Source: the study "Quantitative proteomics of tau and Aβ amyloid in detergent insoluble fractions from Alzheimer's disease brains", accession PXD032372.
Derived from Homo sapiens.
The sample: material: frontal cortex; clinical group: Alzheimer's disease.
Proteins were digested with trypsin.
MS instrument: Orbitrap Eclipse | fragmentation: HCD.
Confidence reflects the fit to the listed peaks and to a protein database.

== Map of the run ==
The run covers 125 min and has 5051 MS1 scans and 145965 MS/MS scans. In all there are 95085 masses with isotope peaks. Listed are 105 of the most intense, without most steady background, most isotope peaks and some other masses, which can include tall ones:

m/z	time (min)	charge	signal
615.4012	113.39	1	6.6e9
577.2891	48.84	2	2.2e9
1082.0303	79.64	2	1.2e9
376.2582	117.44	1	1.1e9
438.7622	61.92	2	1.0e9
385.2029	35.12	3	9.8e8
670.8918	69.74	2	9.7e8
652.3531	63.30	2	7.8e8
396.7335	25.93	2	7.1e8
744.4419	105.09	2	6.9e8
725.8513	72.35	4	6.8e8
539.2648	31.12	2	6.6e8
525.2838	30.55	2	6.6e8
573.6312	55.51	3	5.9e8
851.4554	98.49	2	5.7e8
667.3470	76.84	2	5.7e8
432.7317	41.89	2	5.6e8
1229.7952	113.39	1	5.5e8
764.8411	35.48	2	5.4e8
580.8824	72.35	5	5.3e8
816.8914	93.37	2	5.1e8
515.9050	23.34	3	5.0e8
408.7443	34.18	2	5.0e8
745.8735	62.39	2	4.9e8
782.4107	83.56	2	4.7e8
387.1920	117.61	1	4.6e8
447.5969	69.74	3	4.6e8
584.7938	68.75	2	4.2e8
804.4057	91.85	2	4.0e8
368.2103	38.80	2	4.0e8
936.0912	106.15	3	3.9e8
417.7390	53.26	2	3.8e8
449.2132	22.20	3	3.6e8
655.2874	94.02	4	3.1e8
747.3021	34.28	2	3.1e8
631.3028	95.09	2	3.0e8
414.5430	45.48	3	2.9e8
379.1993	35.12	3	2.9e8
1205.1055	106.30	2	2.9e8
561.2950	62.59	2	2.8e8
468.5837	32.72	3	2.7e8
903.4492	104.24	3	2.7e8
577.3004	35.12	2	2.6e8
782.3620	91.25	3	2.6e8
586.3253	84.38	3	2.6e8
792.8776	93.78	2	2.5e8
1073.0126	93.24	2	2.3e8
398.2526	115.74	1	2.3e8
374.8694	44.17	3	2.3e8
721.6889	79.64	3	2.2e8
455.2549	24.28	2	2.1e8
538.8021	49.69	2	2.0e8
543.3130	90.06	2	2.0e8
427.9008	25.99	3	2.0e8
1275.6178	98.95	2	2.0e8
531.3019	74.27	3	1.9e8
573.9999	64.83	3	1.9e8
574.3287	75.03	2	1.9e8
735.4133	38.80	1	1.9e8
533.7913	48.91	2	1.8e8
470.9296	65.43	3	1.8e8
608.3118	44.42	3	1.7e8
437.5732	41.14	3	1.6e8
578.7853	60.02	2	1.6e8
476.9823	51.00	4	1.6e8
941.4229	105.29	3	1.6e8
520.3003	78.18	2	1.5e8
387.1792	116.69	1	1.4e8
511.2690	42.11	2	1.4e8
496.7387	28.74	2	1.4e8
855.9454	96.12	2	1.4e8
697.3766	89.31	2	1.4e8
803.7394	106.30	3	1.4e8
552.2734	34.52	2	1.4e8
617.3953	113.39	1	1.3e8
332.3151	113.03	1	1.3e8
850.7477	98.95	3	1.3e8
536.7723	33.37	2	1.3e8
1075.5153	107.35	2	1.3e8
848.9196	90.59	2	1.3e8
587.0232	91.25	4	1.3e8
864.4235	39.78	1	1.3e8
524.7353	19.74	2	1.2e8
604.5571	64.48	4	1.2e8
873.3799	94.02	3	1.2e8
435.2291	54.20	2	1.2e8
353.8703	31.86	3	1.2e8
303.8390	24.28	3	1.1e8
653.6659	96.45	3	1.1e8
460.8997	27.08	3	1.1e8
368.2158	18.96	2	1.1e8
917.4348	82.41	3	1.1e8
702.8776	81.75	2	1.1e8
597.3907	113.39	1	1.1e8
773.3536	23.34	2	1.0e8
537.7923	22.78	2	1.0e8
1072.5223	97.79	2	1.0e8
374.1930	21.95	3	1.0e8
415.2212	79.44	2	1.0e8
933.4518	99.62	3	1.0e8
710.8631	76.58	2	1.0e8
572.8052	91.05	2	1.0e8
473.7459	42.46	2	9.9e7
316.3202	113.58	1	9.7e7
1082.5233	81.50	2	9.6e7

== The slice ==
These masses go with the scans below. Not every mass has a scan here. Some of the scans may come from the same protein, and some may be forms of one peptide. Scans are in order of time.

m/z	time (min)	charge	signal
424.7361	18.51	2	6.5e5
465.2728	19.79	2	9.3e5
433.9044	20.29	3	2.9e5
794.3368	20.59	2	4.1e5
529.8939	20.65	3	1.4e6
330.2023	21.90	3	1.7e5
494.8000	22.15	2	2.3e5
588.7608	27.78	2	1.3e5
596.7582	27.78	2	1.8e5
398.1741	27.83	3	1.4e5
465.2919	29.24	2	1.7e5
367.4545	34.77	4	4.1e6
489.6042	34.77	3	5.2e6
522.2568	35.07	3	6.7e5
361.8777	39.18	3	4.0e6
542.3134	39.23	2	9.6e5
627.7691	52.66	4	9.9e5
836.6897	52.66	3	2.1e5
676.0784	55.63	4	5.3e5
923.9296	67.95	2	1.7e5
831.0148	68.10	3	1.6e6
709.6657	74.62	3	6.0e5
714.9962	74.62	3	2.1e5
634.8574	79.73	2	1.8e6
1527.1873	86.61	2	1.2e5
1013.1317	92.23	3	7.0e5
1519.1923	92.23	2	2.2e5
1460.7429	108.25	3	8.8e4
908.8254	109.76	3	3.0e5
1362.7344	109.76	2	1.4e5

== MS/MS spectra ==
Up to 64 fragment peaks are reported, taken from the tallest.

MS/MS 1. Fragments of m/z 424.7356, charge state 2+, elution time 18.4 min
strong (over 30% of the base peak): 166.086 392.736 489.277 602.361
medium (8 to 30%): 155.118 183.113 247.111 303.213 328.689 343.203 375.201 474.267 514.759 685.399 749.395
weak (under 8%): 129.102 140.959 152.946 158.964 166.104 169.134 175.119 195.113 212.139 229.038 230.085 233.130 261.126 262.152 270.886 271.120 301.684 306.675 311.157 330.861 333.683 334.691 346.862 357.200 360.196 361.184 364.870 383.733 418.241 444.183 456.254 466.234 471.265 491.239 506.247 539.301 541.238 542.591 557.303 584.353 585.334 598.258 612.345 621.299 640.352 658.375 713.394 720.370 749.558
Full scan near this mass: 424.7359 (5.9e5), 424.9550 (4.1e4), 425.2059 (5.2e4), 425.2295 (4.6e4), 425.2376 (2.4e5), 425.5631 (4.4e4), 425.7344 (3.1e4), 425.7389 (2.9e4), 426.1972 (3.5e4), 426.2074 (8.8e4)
Assignment: VM(+15.99)LADRK
Reliability: 99%
Alternative assignments: none close
Source protein: Protein kinase C alpha type (PRKCA, P17252)
Explained peaks: {"y1-18": 129.10, "b2-64": 183.11, "M(+15.99)L-28 internal": 233.13, "b2": 247.11, "M(+15.99)L internal": 261.13, "y5^2+": 301.68, "y2": 303.21, "y6-64^2+": 343.20, "b3": 360.20, "y6^2+": 375.20, "precursor-64^2+": 392.74, "y3": 418.24, "LADR internal": 456.25, "y4-18": 471.27, "y4": 489.28, "y5-18": 584.35, "y5-17": 585.33, "y5": 602.36, "y6-64": 685.40, "y6": 749.40}

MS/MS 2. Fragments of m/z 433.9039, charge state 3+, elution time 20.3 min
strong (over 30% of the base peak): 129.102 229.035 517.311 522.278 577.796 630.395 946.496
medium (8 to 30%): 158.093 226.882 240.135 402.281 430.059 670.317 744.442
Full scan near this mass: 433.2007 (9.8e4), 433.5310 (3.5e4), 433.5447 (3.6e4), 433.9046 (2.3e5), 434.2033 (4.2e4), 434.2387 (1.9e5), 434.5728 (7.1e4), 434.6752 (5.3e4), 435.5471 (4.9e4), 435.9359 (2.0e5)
Assignment: KQPSN(+0.98)NLDRVK
Reliability: 70%
Alternative assignments: KQPSNN(+0.98)LDRVK (prob. 25%)
Source protein: Protein kinase C alpha type (PRKCA, P17252)
Explained peaks, assuming the first: {"y1-18": 129.10, "b2-17": 240.14, "y3": 402.28, "y4": 517.31, "y9^2+": 522.28, "y10-17^2+": 577.80, "y5": 630.40, "b6": 670.32, "y6": 744.44, "y8": 946.50}

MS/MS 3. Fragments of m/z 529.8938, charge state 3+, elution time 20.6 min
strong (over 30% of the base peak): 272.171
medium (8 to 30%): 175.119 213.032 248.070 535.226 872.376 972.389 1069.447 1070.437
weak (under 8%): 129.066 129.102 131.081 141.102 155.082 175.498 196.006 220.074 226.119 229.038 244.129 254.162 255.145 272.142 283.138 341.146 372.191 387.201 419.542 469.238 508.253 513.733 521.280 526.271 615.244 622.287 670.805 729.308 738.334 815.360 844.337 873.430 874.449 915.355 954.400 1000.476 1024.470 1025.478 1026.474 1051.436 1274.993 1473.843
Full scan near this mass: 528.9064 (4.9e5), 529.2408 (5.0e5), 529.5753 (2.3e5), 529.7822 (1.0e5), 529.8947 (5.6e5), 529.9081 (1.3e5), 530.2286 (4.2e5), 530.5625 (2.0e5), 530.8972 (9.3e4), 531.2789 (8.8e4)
Assignment: SC(+57.02)PGADKGPDTDDPR
Reliability: 99%
Alternative assignments: none close
Source protein: Protein kinase C alpha type (PRKCA, P17252)
Explained peaks: {"GA internal": 129.07, "PG internal": 155.08, "y1": 175.12, "a2": 220.07, "PGA internal": 226.12, "DK internal": 244.13, "b2": 248.07, "y2-18": 254.16, "y2-17": 255.15, "y2": 272.17, "PGAD internal": 341.15, "GADK internal": 372.19, "y3": 387.20, "PGADK internal": 469.24, "b11-17^2+": 535.23, "y12^2+": 622.29, "y13^2+": 670.81, "y7": 815.36, "y8": 872.38, "y9": 1000.48, "b11-17": 1069.45}

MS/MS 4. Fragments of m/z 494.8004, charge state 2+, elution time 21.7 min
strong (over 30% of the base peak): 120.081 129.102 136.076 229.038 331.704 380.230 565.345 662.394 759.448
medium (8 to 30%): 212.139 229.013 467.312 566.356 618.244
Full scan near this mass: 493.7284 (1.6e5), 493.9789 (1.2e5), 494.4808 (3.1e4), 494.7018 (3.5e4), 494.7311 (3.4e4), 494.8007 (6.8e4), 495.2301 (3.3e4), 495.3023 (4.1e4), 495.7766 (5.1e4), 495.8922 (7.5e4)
Assignment: KTPPPVPPR
Reliability: 90%
Alternative assignments: none close
Source protein: Disks large-associated protein 1 (DLGAP1, O14490) (or a close relative)
Explained peaks: {"b2-18": 212.14, "y6^2+": 331.70, "y7^2+": 380.23, "y5": 565.35, "y6": 662.39, "y7": 759.45}

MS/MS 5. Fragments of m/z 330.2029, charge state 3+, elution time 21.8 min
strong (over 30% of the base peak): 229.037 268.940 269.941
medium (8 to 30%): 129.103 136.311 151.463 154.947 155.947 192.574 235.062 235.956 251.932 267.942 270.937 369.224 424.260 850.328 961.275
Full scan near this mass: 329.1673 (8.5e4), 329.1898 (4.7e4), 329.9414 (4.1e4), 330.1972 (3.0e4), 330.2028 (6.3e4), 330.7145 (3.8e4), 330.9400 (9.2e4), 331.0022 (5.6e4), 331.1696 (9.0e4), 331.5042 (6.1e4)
Assignment: KTPPPVPPR
Reliability: 90%
Alternative assignments: none close
Source protein: Disks large-associated protein 1 (DLGAP1, O14490) (or a close relative)
Explained peaks: {"y3": 369.22, "b4": 424.26}

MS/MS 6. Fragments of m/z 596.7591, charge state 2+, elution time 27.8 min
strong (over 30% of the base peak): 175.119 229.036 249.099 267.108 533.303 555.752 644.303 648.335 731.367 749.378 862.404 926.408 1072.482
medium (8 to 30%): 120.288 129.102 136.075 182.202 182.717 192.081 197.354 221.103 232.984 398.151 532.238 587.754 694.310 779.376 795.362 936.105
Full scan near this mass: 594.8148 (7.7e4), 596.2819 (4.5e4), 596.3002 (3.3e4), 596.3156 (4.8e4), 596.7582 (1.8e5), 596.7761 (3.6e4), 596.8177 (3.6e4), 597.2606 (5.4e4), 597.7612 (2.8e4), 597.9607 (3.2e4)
Assignment: EHMM(+15.99)DGVTTR
Reliability: 95%
Alternative assignments: none close
Source protein: Protein kinase C alpha type (PRKCA, P17252)
Explained peaks: {"y1": 175.12, "b2-18": 249.10, "b2": 267.11, "b3": 398.15, "y9^2+": 532.24, "y5": 533.30, "precursor-18^2+": 587.75, "y6": 648.34, "y7-64": 731.37, "y7": 795.36, "y8-64": 862.40, "y8": 926.41}

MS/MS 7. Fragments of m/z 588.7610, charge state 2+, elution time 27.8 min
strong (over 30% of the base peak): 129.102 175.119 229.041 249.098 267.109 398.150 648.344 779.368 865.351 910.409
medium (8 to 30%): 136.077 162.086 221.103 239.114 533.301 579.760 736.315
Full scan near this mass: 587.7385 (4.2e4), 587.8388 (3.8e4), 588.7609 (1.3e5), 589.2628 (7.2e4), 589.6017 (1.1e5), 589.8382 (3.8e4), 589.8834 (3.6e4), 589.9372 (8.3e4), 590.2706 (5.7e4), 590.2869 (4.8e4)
Against scan 6, the neutral mass is about 16.00 Da lighter. The peaks in common include that scan's b2, b3, y1, y5 and y6. Shifted by that mass: that scan's y7 to 779.37, y8 to 910.41.
Assignment: EHMMDGVTTR
Reliability: 99%
Alternative assignments: none close
Source protein: Protein kinase C alpha type (PRKCA, P17252)
Explained peaks: {"y1": 175.12, "a2": 239.11, "b2-18": 249.10, "b2": 267.11, "b3": 398.15, "y5": 533.30, "precursor-18^2+": 579.76, "y6": 648.34, "y7": 779.37, "y8": 910.41}

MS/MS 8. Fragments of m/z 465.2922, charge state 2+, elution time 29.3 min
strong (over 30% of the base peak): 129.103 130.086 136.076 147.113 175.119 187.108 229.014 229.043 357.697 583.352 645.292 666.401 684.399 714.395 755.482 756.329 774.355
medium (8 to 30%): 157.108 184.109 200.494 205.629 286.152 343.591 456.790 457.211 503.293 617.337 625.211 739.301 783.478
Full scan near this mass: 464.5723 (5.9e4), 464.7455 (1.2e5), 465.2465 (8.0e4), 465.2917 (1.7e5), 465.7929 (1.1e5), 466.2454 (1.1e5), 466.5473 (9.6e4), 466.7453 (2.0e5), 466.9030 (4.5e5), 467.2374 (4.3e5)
Assignment: RELLATVK
Reliability: 70%
Alternative assignments: other (prob. 30%)
Source protein: Alanine--tRNA ligase, mitochondrial (AARS2, Q5JTZ9), if the peptide is right
Explained peaks: {"y1-18": 129.10, "y1-17": 130.09, "y1": 147.11, "b2": 286.15, "b5": 583.35, "b6-18": 666.40, "b6": 684.40, "a7": 755.48, "b7": 783.48}

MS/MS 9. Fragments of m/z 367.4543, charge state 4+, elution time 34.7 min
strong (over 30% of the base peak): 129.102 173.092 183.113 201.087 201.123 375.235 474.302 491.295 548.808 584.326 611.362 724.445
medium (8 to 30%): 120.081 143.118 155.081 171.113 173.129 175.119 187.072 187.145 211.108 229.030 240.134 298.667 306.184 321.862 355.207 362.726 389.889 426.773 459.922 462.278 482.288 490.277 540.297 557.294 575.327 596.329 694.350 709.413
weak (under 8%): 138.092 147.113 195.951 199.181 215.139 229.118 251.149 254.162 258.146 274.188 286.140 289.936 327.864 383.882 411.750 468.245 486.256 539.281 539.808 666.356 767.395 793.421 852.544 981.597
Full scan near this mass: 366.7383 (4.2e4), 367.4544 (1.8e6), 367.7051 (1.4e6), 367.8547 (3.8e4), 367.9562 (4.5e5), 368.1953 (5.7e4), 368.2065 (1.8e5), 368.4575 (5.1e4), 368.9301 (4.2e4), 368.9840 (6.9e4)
Assignment: AEVADEKLHVTVR
Reliability: 99%
Alternative assignments: none close
Source protein: Protein kinase C alpha type (PRKCA, P17252)
Explained peaks: {"VA-28 internal": 143.12, "VA internal": 171.11, "a2": 173.09, "VT-28 internal": 173.13, "y1": 175.12, "VT-18 internal": 183.11, "AD internal": 187.07, "b2": 201.09, "VT internal": 201.12, "EV-18 internal": 211.11, "EV internal": 229.12, "EK-18 internal": 240.13, "LH internal": 251.15, "EK internal": 258.15, "y2": 274.19, "VAD internal": 286.14, "y5^2+": 306.18, "y8^3+": 327.86, "y6^2+": 362.73, "y3": 375.24, "y10^3+": 389.89, "y7^2+": 426.77, "y4": 474.30, "y8-18^2+": 482.29, "DEKL internal": 486.26, "y8^2+": 491.30, "y9-18^2+": 539.81, "y9-17^2+": 540.30, "y9^2+": 548.81, "y10-18^2+": 575.33, "y10^2+": 584.33, "y5": 611.36, "y6": 724.45, "y7": 852.54}

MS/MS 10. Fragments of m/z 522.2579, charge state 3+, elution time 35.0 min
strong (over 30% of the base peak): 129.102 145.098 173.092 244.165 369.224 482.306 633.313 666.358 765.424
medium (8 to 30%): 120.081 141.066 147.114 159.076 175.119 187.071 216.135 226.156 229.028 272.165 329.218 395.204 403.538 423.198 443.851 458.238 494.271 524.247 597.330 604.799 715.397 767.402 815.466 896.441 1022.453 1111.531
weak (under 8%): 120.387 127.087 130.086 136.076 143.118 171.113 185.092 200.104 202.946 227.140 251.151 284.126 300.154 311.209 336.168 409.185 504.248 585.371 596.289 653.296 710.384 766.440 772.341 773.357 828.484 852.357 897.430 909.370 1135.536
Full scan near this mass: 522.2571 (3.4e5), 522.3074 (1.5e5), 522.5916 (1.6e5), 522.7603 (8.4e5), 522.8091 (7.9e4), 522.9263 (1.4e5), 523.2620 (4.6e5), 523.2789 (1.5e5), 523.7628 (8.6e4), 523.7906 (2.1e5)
Assignment: GELGPSQEGSEHIPK
Reliability: 99%
Alternative assignments: none close
Source protein: Isoform 12 of Sorbin and SH3 domain-containing protein 1 (SORBS1, Q9BX66-12)
Explained peaks: {"y1-18": 129.10, "y1-17": 130.09, "y1": 147.11, "a2": 159.08, "b2": 187.07, "y2-18": 226.16, "y2-17": 227.14, "y2": 244.17, "a3": 272.17, "b3": 300.15, "y9-17^2+": 504.25, "y11-17^2+": 596.29, "y11^2+": 604.80, "y12^2+": 633.31, "y6": 710.38, "y7": 767.40, "y8": 896.44, "y10": 1111.53}

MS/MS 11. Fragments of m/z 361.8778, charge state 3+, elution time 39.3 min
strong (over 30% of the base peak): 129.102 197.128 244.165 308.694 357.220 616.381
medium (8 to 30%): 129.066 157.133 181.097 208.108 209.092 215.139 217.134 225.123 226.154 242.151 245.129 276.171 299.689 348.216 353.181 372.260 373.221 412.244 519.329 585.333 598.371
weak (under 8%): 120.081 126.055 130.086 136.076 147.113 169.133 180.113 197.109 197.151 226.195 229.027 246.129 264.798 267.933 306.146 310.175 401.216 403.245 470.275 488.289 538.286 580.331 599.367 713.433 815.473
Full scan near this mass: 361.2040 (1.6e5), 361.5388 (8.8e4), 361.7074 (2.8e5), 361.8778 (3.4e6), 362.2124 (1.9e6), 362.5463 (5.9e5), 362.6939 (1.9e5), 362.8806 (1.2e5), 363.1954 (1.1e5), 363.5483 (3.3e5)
Assignment: EIQPPFKPK
Reliability: 99%
Alternative assignments: none close
Source protein: Protein kinase C alpha type (PRKCA, P17252)
Explained peaks: {"Imm-F": 120.08, "y1-18": 129.10, "y1-17": 130.09, "y1": 147.11, "a2": 215.14, "PF-28 internal": 217.13, "b2-18": 225.12, "y2-18": 226.15, "IQ internal": 242.15, "y2": 244.17, "PF internal": 245.13, "FK internal": 276.17, "y5^2+": 308.69, "b3-18": 353.18, "y6^2+": 357.22, "y3": 372.26, "PFK internal": 373.22, "PPFK internal": 470.28, "y4": 519.33, "y5": 616.38, "y6": 713.43}

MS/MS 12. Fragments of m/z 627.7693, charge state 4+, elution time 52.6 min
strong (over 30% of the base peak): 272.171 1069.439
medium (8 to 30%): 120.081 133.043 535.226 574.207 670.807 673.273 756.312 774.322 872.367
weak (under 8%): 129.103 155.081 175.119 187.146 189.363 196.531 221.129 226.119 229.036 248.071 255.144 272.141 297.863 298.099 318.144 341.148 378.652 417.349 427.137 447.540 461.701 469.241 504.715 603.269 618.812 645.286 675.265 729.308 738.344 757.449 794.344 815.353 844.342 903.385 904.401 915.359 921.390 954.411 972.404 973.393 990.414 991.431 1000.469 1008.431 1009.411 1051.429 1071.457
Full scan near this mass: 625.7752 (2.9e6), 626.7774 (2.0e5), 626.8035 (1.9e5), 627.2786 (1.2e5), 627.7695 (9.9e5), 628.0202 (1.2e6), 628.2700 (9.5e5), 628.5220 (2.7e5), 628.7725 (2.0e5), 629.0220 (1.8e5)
Against scan 3, this peptide measures about 920.39 Da heavier. Shared peaks include scan 3's y1, y2, y7, y8, y9 and y13^2+.
Assignment: C(+57.02)HEFVTFSC(+57.02)PGADKGPDTDDPR
Reliability: 99%
Alternative assignments: none close
Source protein: Protein kinase C alpha type (PRKCA, P17252)
Explained peaks: {"Imm-F": 120.08, "a1": 133.04, "PG internal": 155.08, "y1": 175.12, "PGA internal": 226.12, "SC(+57.02) internal": 248.07, "y2-17": 255.14, "y2": 272.17, "b2": 298.10, "b3": 427.14, "y13^3+": 447.54, "PGADK internal": 469.24, "b8^2+": 504.72, "b4": 574.21, "y5": 603.27, "y13^2+": 670.81, "b5": 673.27, "b6-18": 756.31, "b6": 774.32, "y15^2+": 794.34, "y7": 815.35, "y8": 872.37, "b7-18": 903.39, "b7": 921.39, "b8-18": 990.41, "y9": 1000.47, "b8": 1008.43}

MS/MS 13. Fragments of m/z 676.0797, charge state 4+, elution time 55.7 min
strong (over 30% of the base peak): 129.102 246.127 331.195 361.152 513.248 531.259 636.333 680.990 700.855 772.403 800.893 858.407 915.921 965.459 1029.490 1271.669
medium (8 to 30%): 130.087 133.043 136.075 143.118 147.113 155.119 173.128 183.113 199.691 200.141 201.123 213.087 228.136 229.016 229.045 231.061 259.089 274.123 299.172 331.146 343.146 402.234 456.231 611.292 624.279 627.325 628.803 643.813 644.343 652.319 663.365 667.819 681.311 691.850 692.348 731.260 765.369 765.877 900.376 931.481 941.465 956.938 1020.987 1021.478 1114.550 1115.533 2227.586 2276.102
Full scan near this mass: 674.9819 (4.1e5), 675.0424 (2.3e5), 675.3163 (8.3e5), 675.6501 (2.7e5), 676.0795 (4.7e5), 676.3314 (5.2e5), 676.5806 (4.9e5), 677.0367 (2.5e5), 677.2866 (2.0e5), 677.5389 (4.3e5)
Assignment: C(+57.02)LSIGIQVDDAEEPDKTGENKAPSK
Reliability: 99%
Alternative assignments: none close
Source protein: Disks large-associated protein 1 (DLGAP1, O14490)
Explained peaks: {"y1-18": 129.10, "y1-17": 130.09, "a1": 133.04, "y1": 147.11, "LS-28 internal": 173.13, "LS-18 internal": 183.11, "KA internal": 200.14, "LS internal": 201.12, "PD internal": 213.09, "QV internal": 228.14, "DD internal": 231.06, "a2": 246.13, "b2": 274.12, "GIQ internal": 299.17, "y3": 331.20, "b3-18": 343.15, "b3": 361.15, "y4": 402.23, "b4-18": 456.23, "b5-18": 513.25, "b5": 531.26, "y12-18^2+": 627.33, "y12^2+": 636.33, "b6": 644.34, "y13-18^2+": 691.85, "y13-17^2+": 692.35, "y13^2+": 700.86, "y14^2+": 765.37, "y14^2+ 13C": 765.88, "b7": 772.40, "y15^2+": 800.89, "y16^2+": 858.41, "y17^2+": 915.92, "y9": 931.48, "y18-17^2+": 956.94, "y18^2+": 965.46, "y12": 1271.67}

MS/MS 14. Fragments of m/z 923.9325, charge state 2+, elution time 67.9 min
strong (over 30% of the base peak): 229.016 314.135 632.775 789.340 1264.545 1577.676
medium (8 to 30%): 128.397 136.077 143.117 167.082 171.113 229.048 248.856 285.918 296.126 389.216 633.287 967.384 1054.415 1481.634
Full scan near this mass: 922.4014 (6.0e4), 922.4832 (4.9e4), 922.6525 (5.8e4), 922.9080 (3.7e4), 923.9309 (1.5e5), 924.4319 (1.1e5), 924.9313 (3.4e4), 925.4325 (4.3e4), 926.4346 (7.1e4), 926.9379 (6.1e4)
Assignment: GLVPSEPLSTC(+57.02)SDDVDR
Reliability: 90%
Alternative assignments: none close
Source protein: Isoform 12 of Sorbin and SH3 domain-containing protein 1 (SORBS1, Q9BX66-12)
Explained peaks: {"a2": 143.12, "b2": 171.11, "PSE-18 internal": 296.13, "PSE internal": 314.14, "y3": 389.22, "y11^2+": 632.78, "y14^2+": 789.34, "y8": 967.38, "y9": 1054.42, "y11": 1264.55, "y14": 1577.68}

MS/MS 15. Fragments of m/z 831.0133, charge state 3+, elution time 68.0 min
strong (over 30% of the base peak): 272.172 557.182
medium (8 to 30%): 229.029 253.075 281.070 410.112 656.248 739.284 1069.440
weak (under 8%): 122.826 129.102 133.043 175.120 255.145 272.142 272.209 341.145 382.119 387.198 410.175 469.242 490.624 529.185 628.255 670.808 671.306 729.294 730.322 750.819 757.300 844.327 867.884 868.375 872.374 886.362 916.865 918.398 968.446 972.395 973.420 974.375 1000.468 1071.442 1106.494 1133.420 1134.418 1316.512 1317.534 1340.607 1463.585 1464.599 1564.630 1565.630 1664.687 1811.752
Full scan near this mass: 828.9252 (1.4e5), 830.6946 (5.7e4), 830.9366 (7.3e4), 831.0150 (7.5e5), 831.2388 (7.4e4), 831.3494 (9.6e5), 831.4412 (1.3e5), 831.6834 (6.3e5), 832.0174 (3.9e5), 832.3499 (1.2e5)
Against scan 12, the neutral mass is about 17.03 Da lighter. Recurring here: scan 12's y1, y2, y8, y9 and y13^2+. Moved by the same mass: scan 12's b2 to 281.07, b3 to 410.11, b4 to 557.18, b5 to 656.25, b6 to 757.30.
Assignment: C(+39.99)HEFVTFSC(+57.02)PGADKGPDTDDPR
Reliability: 75%
Alternative assignments: other (prob. 25%)
Source protein: Protein kinase C alpha type (PRKCA, P17252), if the peptide is right
Explained peaks: {"Imm-C(cam)": 133.04, "y1": 175.12, "a2": 253.08, "y2-17": 255.15, "y2": 272.17, "b2": 281.07, "PGAD internal": 341.15, "a3": 382.12, "y3": 387.20, "b3": 410.11, "PGADK internal": 469.24, "a4": 529.19, "b4": 557.18, "a5": 628.26, "b5": 656.25, "y13^2+": 670.81, "y13^2+ 13C": 671.31, "b6-18": 739.28, "y14^2+": 750.82, "b6": 757.30, "y8": 872.37, "b7-18": 886.36, "y17^2+": 918.40, "y9": 1000.47, "b9-18": 1133.42, "b9-18 13C": 1134.42, "y13": 1340.61}

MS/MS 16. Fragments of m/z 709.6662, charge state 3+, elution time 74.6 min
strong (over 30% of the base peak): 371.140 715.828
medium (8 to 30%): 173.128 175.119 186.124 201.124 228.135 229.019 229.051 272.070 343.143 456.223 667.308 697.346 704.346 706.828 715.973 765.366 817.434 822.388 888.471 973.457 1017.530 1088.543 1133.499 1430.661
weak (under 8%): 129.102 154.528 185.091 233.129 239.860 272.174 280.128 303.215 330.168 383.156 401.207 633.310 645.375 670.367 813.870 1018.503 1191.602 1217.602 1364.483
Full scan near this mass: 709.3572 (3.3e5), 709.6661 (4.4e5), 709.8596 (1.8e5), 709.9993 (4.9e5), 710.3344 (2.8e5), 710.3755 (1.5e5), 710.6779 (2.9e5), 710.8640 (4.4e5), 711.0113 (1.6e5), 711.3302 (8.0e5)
Assignment: (-17.03)-QC(+57.02)VINVPSLC(+57.02)GMDHTEKR
Reliability: 99%
Alternative assignments: none close
Source protein: Protein kinase C alpha type (PRKCA, P17252)
Explained peaks: {"y1": 175.12, "PS internal": 185.09, "IN internal": 228.14, "b2": 272.07, "y2": 303.22, "a3": 343.14, "b3": 371.14, "y11^2+": 667.31, "y5": 670.37, "y12-18^2+": 706.83, "y12^2+": 715.83, "y13^2+": 765.37, "y14-17^2+": 813.87, "y14^2+": 822.39, "y8": 973.46, "y9": 1133.50, "y12": 1430.66}
Likely interfering peptide: SLEAEALAEDIEK/2 at m/z 709.36, with b2 201.12, b3 330.17, b4 401.21, y5 633.31, y6 704.35, y7 817.43, y8 888.47, y11 1217.60

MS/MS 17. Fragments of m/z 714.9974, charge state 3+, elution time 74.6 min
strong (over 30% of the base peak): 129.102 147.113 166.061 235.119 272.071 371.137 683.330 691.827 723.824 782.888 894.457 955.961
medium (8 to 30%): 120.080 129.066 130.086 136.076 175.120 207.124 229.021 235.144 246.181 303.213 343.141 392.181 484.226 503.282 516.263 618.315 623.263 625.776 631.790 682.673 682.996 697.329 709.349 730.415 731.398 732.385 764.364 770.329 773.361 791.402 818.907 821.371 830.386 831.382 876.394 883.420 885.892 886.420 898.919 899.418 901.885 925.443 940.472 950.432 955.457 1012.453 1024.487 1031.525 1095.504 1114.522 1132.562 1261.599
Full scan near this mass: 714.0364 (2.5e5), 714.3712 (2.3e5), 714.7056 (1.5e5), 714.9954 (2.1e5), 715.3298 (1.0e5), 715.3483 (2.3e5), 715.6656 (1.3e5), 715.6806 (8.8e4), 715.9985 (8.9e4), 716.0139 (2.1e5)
Against scan 16, this peptide measures about 15.99 Da heavier. Shared peaks include scan 16's b2, b3, y1 and y2. Moved by the same mass, divided by the ion's charge: scan 16's y12^2+ to 723.82, y13^2+ to 773.36, y14^2+ to 830.39.
Assignment: (-17.03)-QC(+57.02)VINVPSLC(+57.02)GM(+15.99)DHTEKR
Reliability: 90%
Alternative assignments: none close
Source protein: Protein kinase C alpha type (PRKCA, P17252)
Explained peaks: {"y1": 175.12, "b2": 272.07, "y2": 303.21, "a3": 343.14, "b3": 371.14, "b4": 484.23, "y10-17^2+": 623.26, "y10^2+": 631.79, "y12-64^2+": 691.83, "b6": 697.33, "y12^2+": 723.82, "y13-18^2+": 764.36, "y13^2+": 773.36, "y14-18^2+": 821.37, "y14^2+": 830.39}

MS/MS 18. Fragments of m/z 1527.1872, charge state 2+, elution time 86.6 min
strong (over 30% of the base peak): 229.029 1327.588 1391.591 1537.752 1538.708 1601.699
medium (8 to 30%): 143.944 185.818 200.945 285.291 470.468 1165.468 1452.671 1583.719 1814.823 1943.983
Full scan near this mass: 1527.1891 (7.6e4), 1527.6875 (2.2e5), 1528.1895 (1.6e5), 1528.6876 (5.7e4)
Assignment: LLNQEEGEYYNVPIPEGDEEGNM(+15.99)ELR
Reliability: 60%
Alternative assignments: other (prob. 40%)
Source protein: Protein kinase C alpha type (PRKCA, P17252), if the peptide is right
Explained peaks: {"y10": 1165.47, "y12": 1391.59, "b12": 1452.67, "y14-18": 1583.72, "y14": 1601.70, "y16": 1814.82}

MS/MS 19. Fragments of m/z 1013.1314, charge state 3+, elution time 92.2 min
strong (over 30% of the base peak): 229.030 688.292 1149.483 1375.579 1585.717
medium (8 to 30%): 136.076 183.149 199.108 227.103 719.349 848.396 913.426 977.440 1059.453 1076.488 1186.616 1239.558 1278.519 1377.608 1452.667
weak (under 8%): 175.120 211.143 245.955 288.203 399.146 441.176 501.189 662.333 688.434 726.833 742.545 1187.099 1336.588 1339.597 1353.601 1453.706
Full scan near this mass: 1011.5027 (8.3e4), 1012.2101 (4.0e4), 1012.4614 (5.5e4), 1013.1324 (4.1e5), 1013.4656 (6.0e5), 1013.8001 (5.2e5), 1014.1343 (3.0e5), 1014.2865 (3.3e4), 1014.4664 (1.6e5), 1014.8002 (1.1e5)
Assignment: LLNQEEGEYYNVPIPEGDEEGNMELR
Reliability: 99%
Alternative assignments: none close
Source protein: Protein kinase C alpha type (PRKCA, P17252)
Explained peaks: {"Imm-Y": 136.08, "y1": 175.12, "PI-28 internal": 183.15, "PE-28 internal": 199.11, "PI internal": 211.14, "PE internal": 227.10, "y2": 288.20, "YYN internal": 441.18, "y5": 662.33, "y12^2+": 688.29, "y6": 719.35, "y7": 848.40, "b8": 913.43, "y8": 977.44, "b9-17": 1059.45, "b9": 1076.49, "y10": 1149.48, "b10": 1239.56, "y11": 1278.52, "b11-17": 1336.59, "b11": 1353.60, "y12": 1375.58, "b12": 1452.67, "y14": 1585.72}

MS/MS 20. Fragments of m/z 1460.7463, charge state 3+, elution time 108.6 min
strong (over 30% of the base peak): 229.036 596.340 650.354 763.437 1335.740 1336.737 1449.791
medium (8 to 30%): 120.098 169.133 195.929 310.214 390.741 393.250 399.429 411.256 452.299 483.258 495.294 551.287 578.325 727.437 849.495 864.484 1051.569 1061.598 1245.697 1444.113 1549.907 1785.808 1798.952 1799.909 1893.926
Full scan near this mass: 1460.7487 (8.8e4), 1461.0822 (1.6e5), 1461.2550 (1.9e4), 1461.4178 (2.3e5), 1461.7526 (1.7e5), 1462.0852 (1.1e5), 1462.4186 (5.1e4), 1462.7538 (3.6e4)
Assignment: GQPVLTPPDQLVIANIDQSDFEGFSYVNPQFVHPILQSAV
Reliability: 60%
Alternative assignments: other (prob. 40%)
Source protein: Protein kinase C alpha type (PRKCA, P17252), if the peptide is right
Explained peaks: {"PVL internal": 310.21, "b5": 495.29, "PPDQL internal": 551.29, "b6-18": 578.33, "b6": 596.34, "PPDQLV internal": 650.35, "y7": 727.44, "y8": 864.48, "b12": 1245.70, "y12": 1335.74, "y13": 1449.79, "y16": 1798.95}

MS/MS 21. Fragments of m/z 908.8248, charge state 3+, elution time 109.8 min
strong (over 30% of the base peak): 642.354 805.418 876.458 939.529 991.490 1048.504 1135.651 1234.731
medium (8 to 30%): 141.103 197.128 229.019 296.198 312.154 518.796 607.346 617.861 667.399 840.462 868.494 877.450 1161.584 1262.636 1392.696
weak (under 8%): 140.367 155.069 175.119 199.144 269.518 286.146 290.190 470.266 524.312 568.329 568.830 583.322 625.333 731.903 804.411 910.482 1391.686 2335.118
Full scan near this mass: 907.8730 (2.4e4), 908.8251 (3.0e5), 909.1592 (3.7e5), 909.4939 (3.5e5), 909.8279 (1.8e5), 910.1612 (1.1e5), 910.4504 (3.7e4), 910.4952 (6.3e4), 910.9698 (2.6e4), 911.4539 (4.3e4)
Assignment: APPGFLGSLVPVVVETLGDAYPELQR
Reliability: 98%
Alternative assignments: none close
Source protein: Alanine--tRNA ligase, mitochondrial (AARS2, Q5JTZ9)
Explained peaks: {"a2": 141.10, "y1": 175.12, "VP internal": 197.13, "VV internal": 199.14, "VPV internal": 296.20, "b6": 583.32, "y5-17": 625.33, "y5": 642.35, "y6": 805.42, "b9": 840.46, "y7": 876.46, "b10": 939.53, "y8": 991.49, "y9": 1048.50, "b12": 1135.65, "y10": 1161.58, "b13": 1234.73, "y11": 1262.64, "y12": 1391.69, "y12 13C": 1392.70}

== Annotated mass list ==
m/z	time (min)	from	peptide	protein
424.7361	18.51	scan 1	VM(+15.99)LADRK	PRKCA
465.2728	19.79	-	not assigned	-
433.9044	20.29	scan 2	KQPSN(+0.98)NLDRVK (site uncertain)	PRKCA
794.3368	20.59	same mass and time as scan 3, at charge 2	SC(+57.02)PGADKGPDTDDPR	PRKCA
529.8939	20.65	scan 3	SC(+57.02)PGADKGPDTDDPR	PRKCA
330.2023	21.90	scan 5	KTPPPVPPR	DLGAP1 (or a close relative)
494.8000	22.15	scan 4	KTPPPVPPR	DLGAP1 (or a close relative)
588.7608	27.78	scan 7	EHMMDGVTTR	PRKCA
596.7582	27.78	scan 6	EHMM(+15.99)DGVTTR	PRKCA
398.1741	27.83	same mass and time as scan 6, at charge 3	EHMM(+15.99)DGVTTR	PRKCA
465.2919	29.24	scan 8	RELLATVK (uncertain)	AARS2, if the peptide is right
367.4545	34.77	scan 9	AEVADEKLHVTVR	PRKCA
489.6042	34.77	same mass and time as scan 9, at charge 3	AEVADEKLHVTVR	PRKCA
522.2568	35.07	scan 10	GELGPSQEGSEHIPK	SORBS1
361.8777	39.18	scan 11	EIQPPFKPK	PRKCA
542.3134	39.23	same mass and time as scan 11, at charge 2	EIQPPFKPK	PRKCA
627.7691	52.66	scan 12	C(+57.02)HEFVTFSC(+57.02)PGADKGPDTDDPR	PRKCA
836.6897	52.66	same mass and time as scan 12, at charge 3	C(+57.02)HEFVTFSC(+57.02)PGADKGPDTDDPR	PRKCA
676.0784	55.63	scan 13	C(+57.02)LSIGIQVDDAEEPDKTGENKAPSK	DLGAP1
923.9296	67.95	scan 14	GLVPSEPLSTC(+57.02)SDDVDR	SORBS1
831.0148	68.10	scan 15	C(+39.99)HEFVTFSC(+57.02)PGADKGPDTDDPR (uncertain)	PRKCA, if the peptide is right
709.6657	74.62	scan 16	(-17.03)-QC(+57.02)VINVPSLC(+57.02)GMDHTEKR	PRKCA
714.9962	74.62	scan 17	(-17.03)-QC(+57.02)VINVPSLC(+57.02)GM(+15.99)DHTEKR	PRKCA
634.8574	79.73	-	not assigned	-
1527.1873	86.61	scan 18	LLNQEEGEYYNVPIPEGDEEGNM(+15.99)ELR (uncertain)	PRKCA, if the peptide is right
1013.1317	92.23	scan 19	LLNQEEGEYYNVPIPEGDEEGNMELR	PRKCA
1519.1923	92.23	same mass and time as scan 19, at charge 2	LLNQEEGEYYNVPIPEGDEEGNMELR	PRKCA
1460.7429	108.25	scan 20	GQPVLTPPDQLVIANIDQSDFEGFSYVNPQFVHPILQSAV (uncertain)	PRKCA, if the peptide is right
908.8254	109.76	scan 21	APPGFLGSLVPVVVETLGDAYPELQR	AARS2
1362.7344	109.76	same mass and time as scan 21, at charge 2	APPGFLGSLVPVVVETLGDAYPELQR	AARS2

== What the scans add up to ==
- Scans 1, 2, 3, 6, 7, 9, 11, 12, 16, 17 and 19: 9 peptides of Protein kinase C alpha type (PRKCA, P17252). These scans cover residues 78-99, 142-159, 166-178, 277-302, 325-335, 353-359, 487-496 and 609-617 of its 672 residues. Scans 15, 18 and 20 may belong here too.
- Scans 4, 5 and 13: 2 peptides of Disks large-associated protein 1 (DLGAP1, O14490). These scans cover residues 540-548 and 649-673 of its 977 residues. 1 of the peptides could also come from a close relative.
- Scans 10 and 14: 2 peptides of Isoform 12 of Sorbin and SH3 domain-containing protein 1 (SORBS1, Q9BX66-12). These scans cover residues 664-678 and 766-782 of its 1294 residues.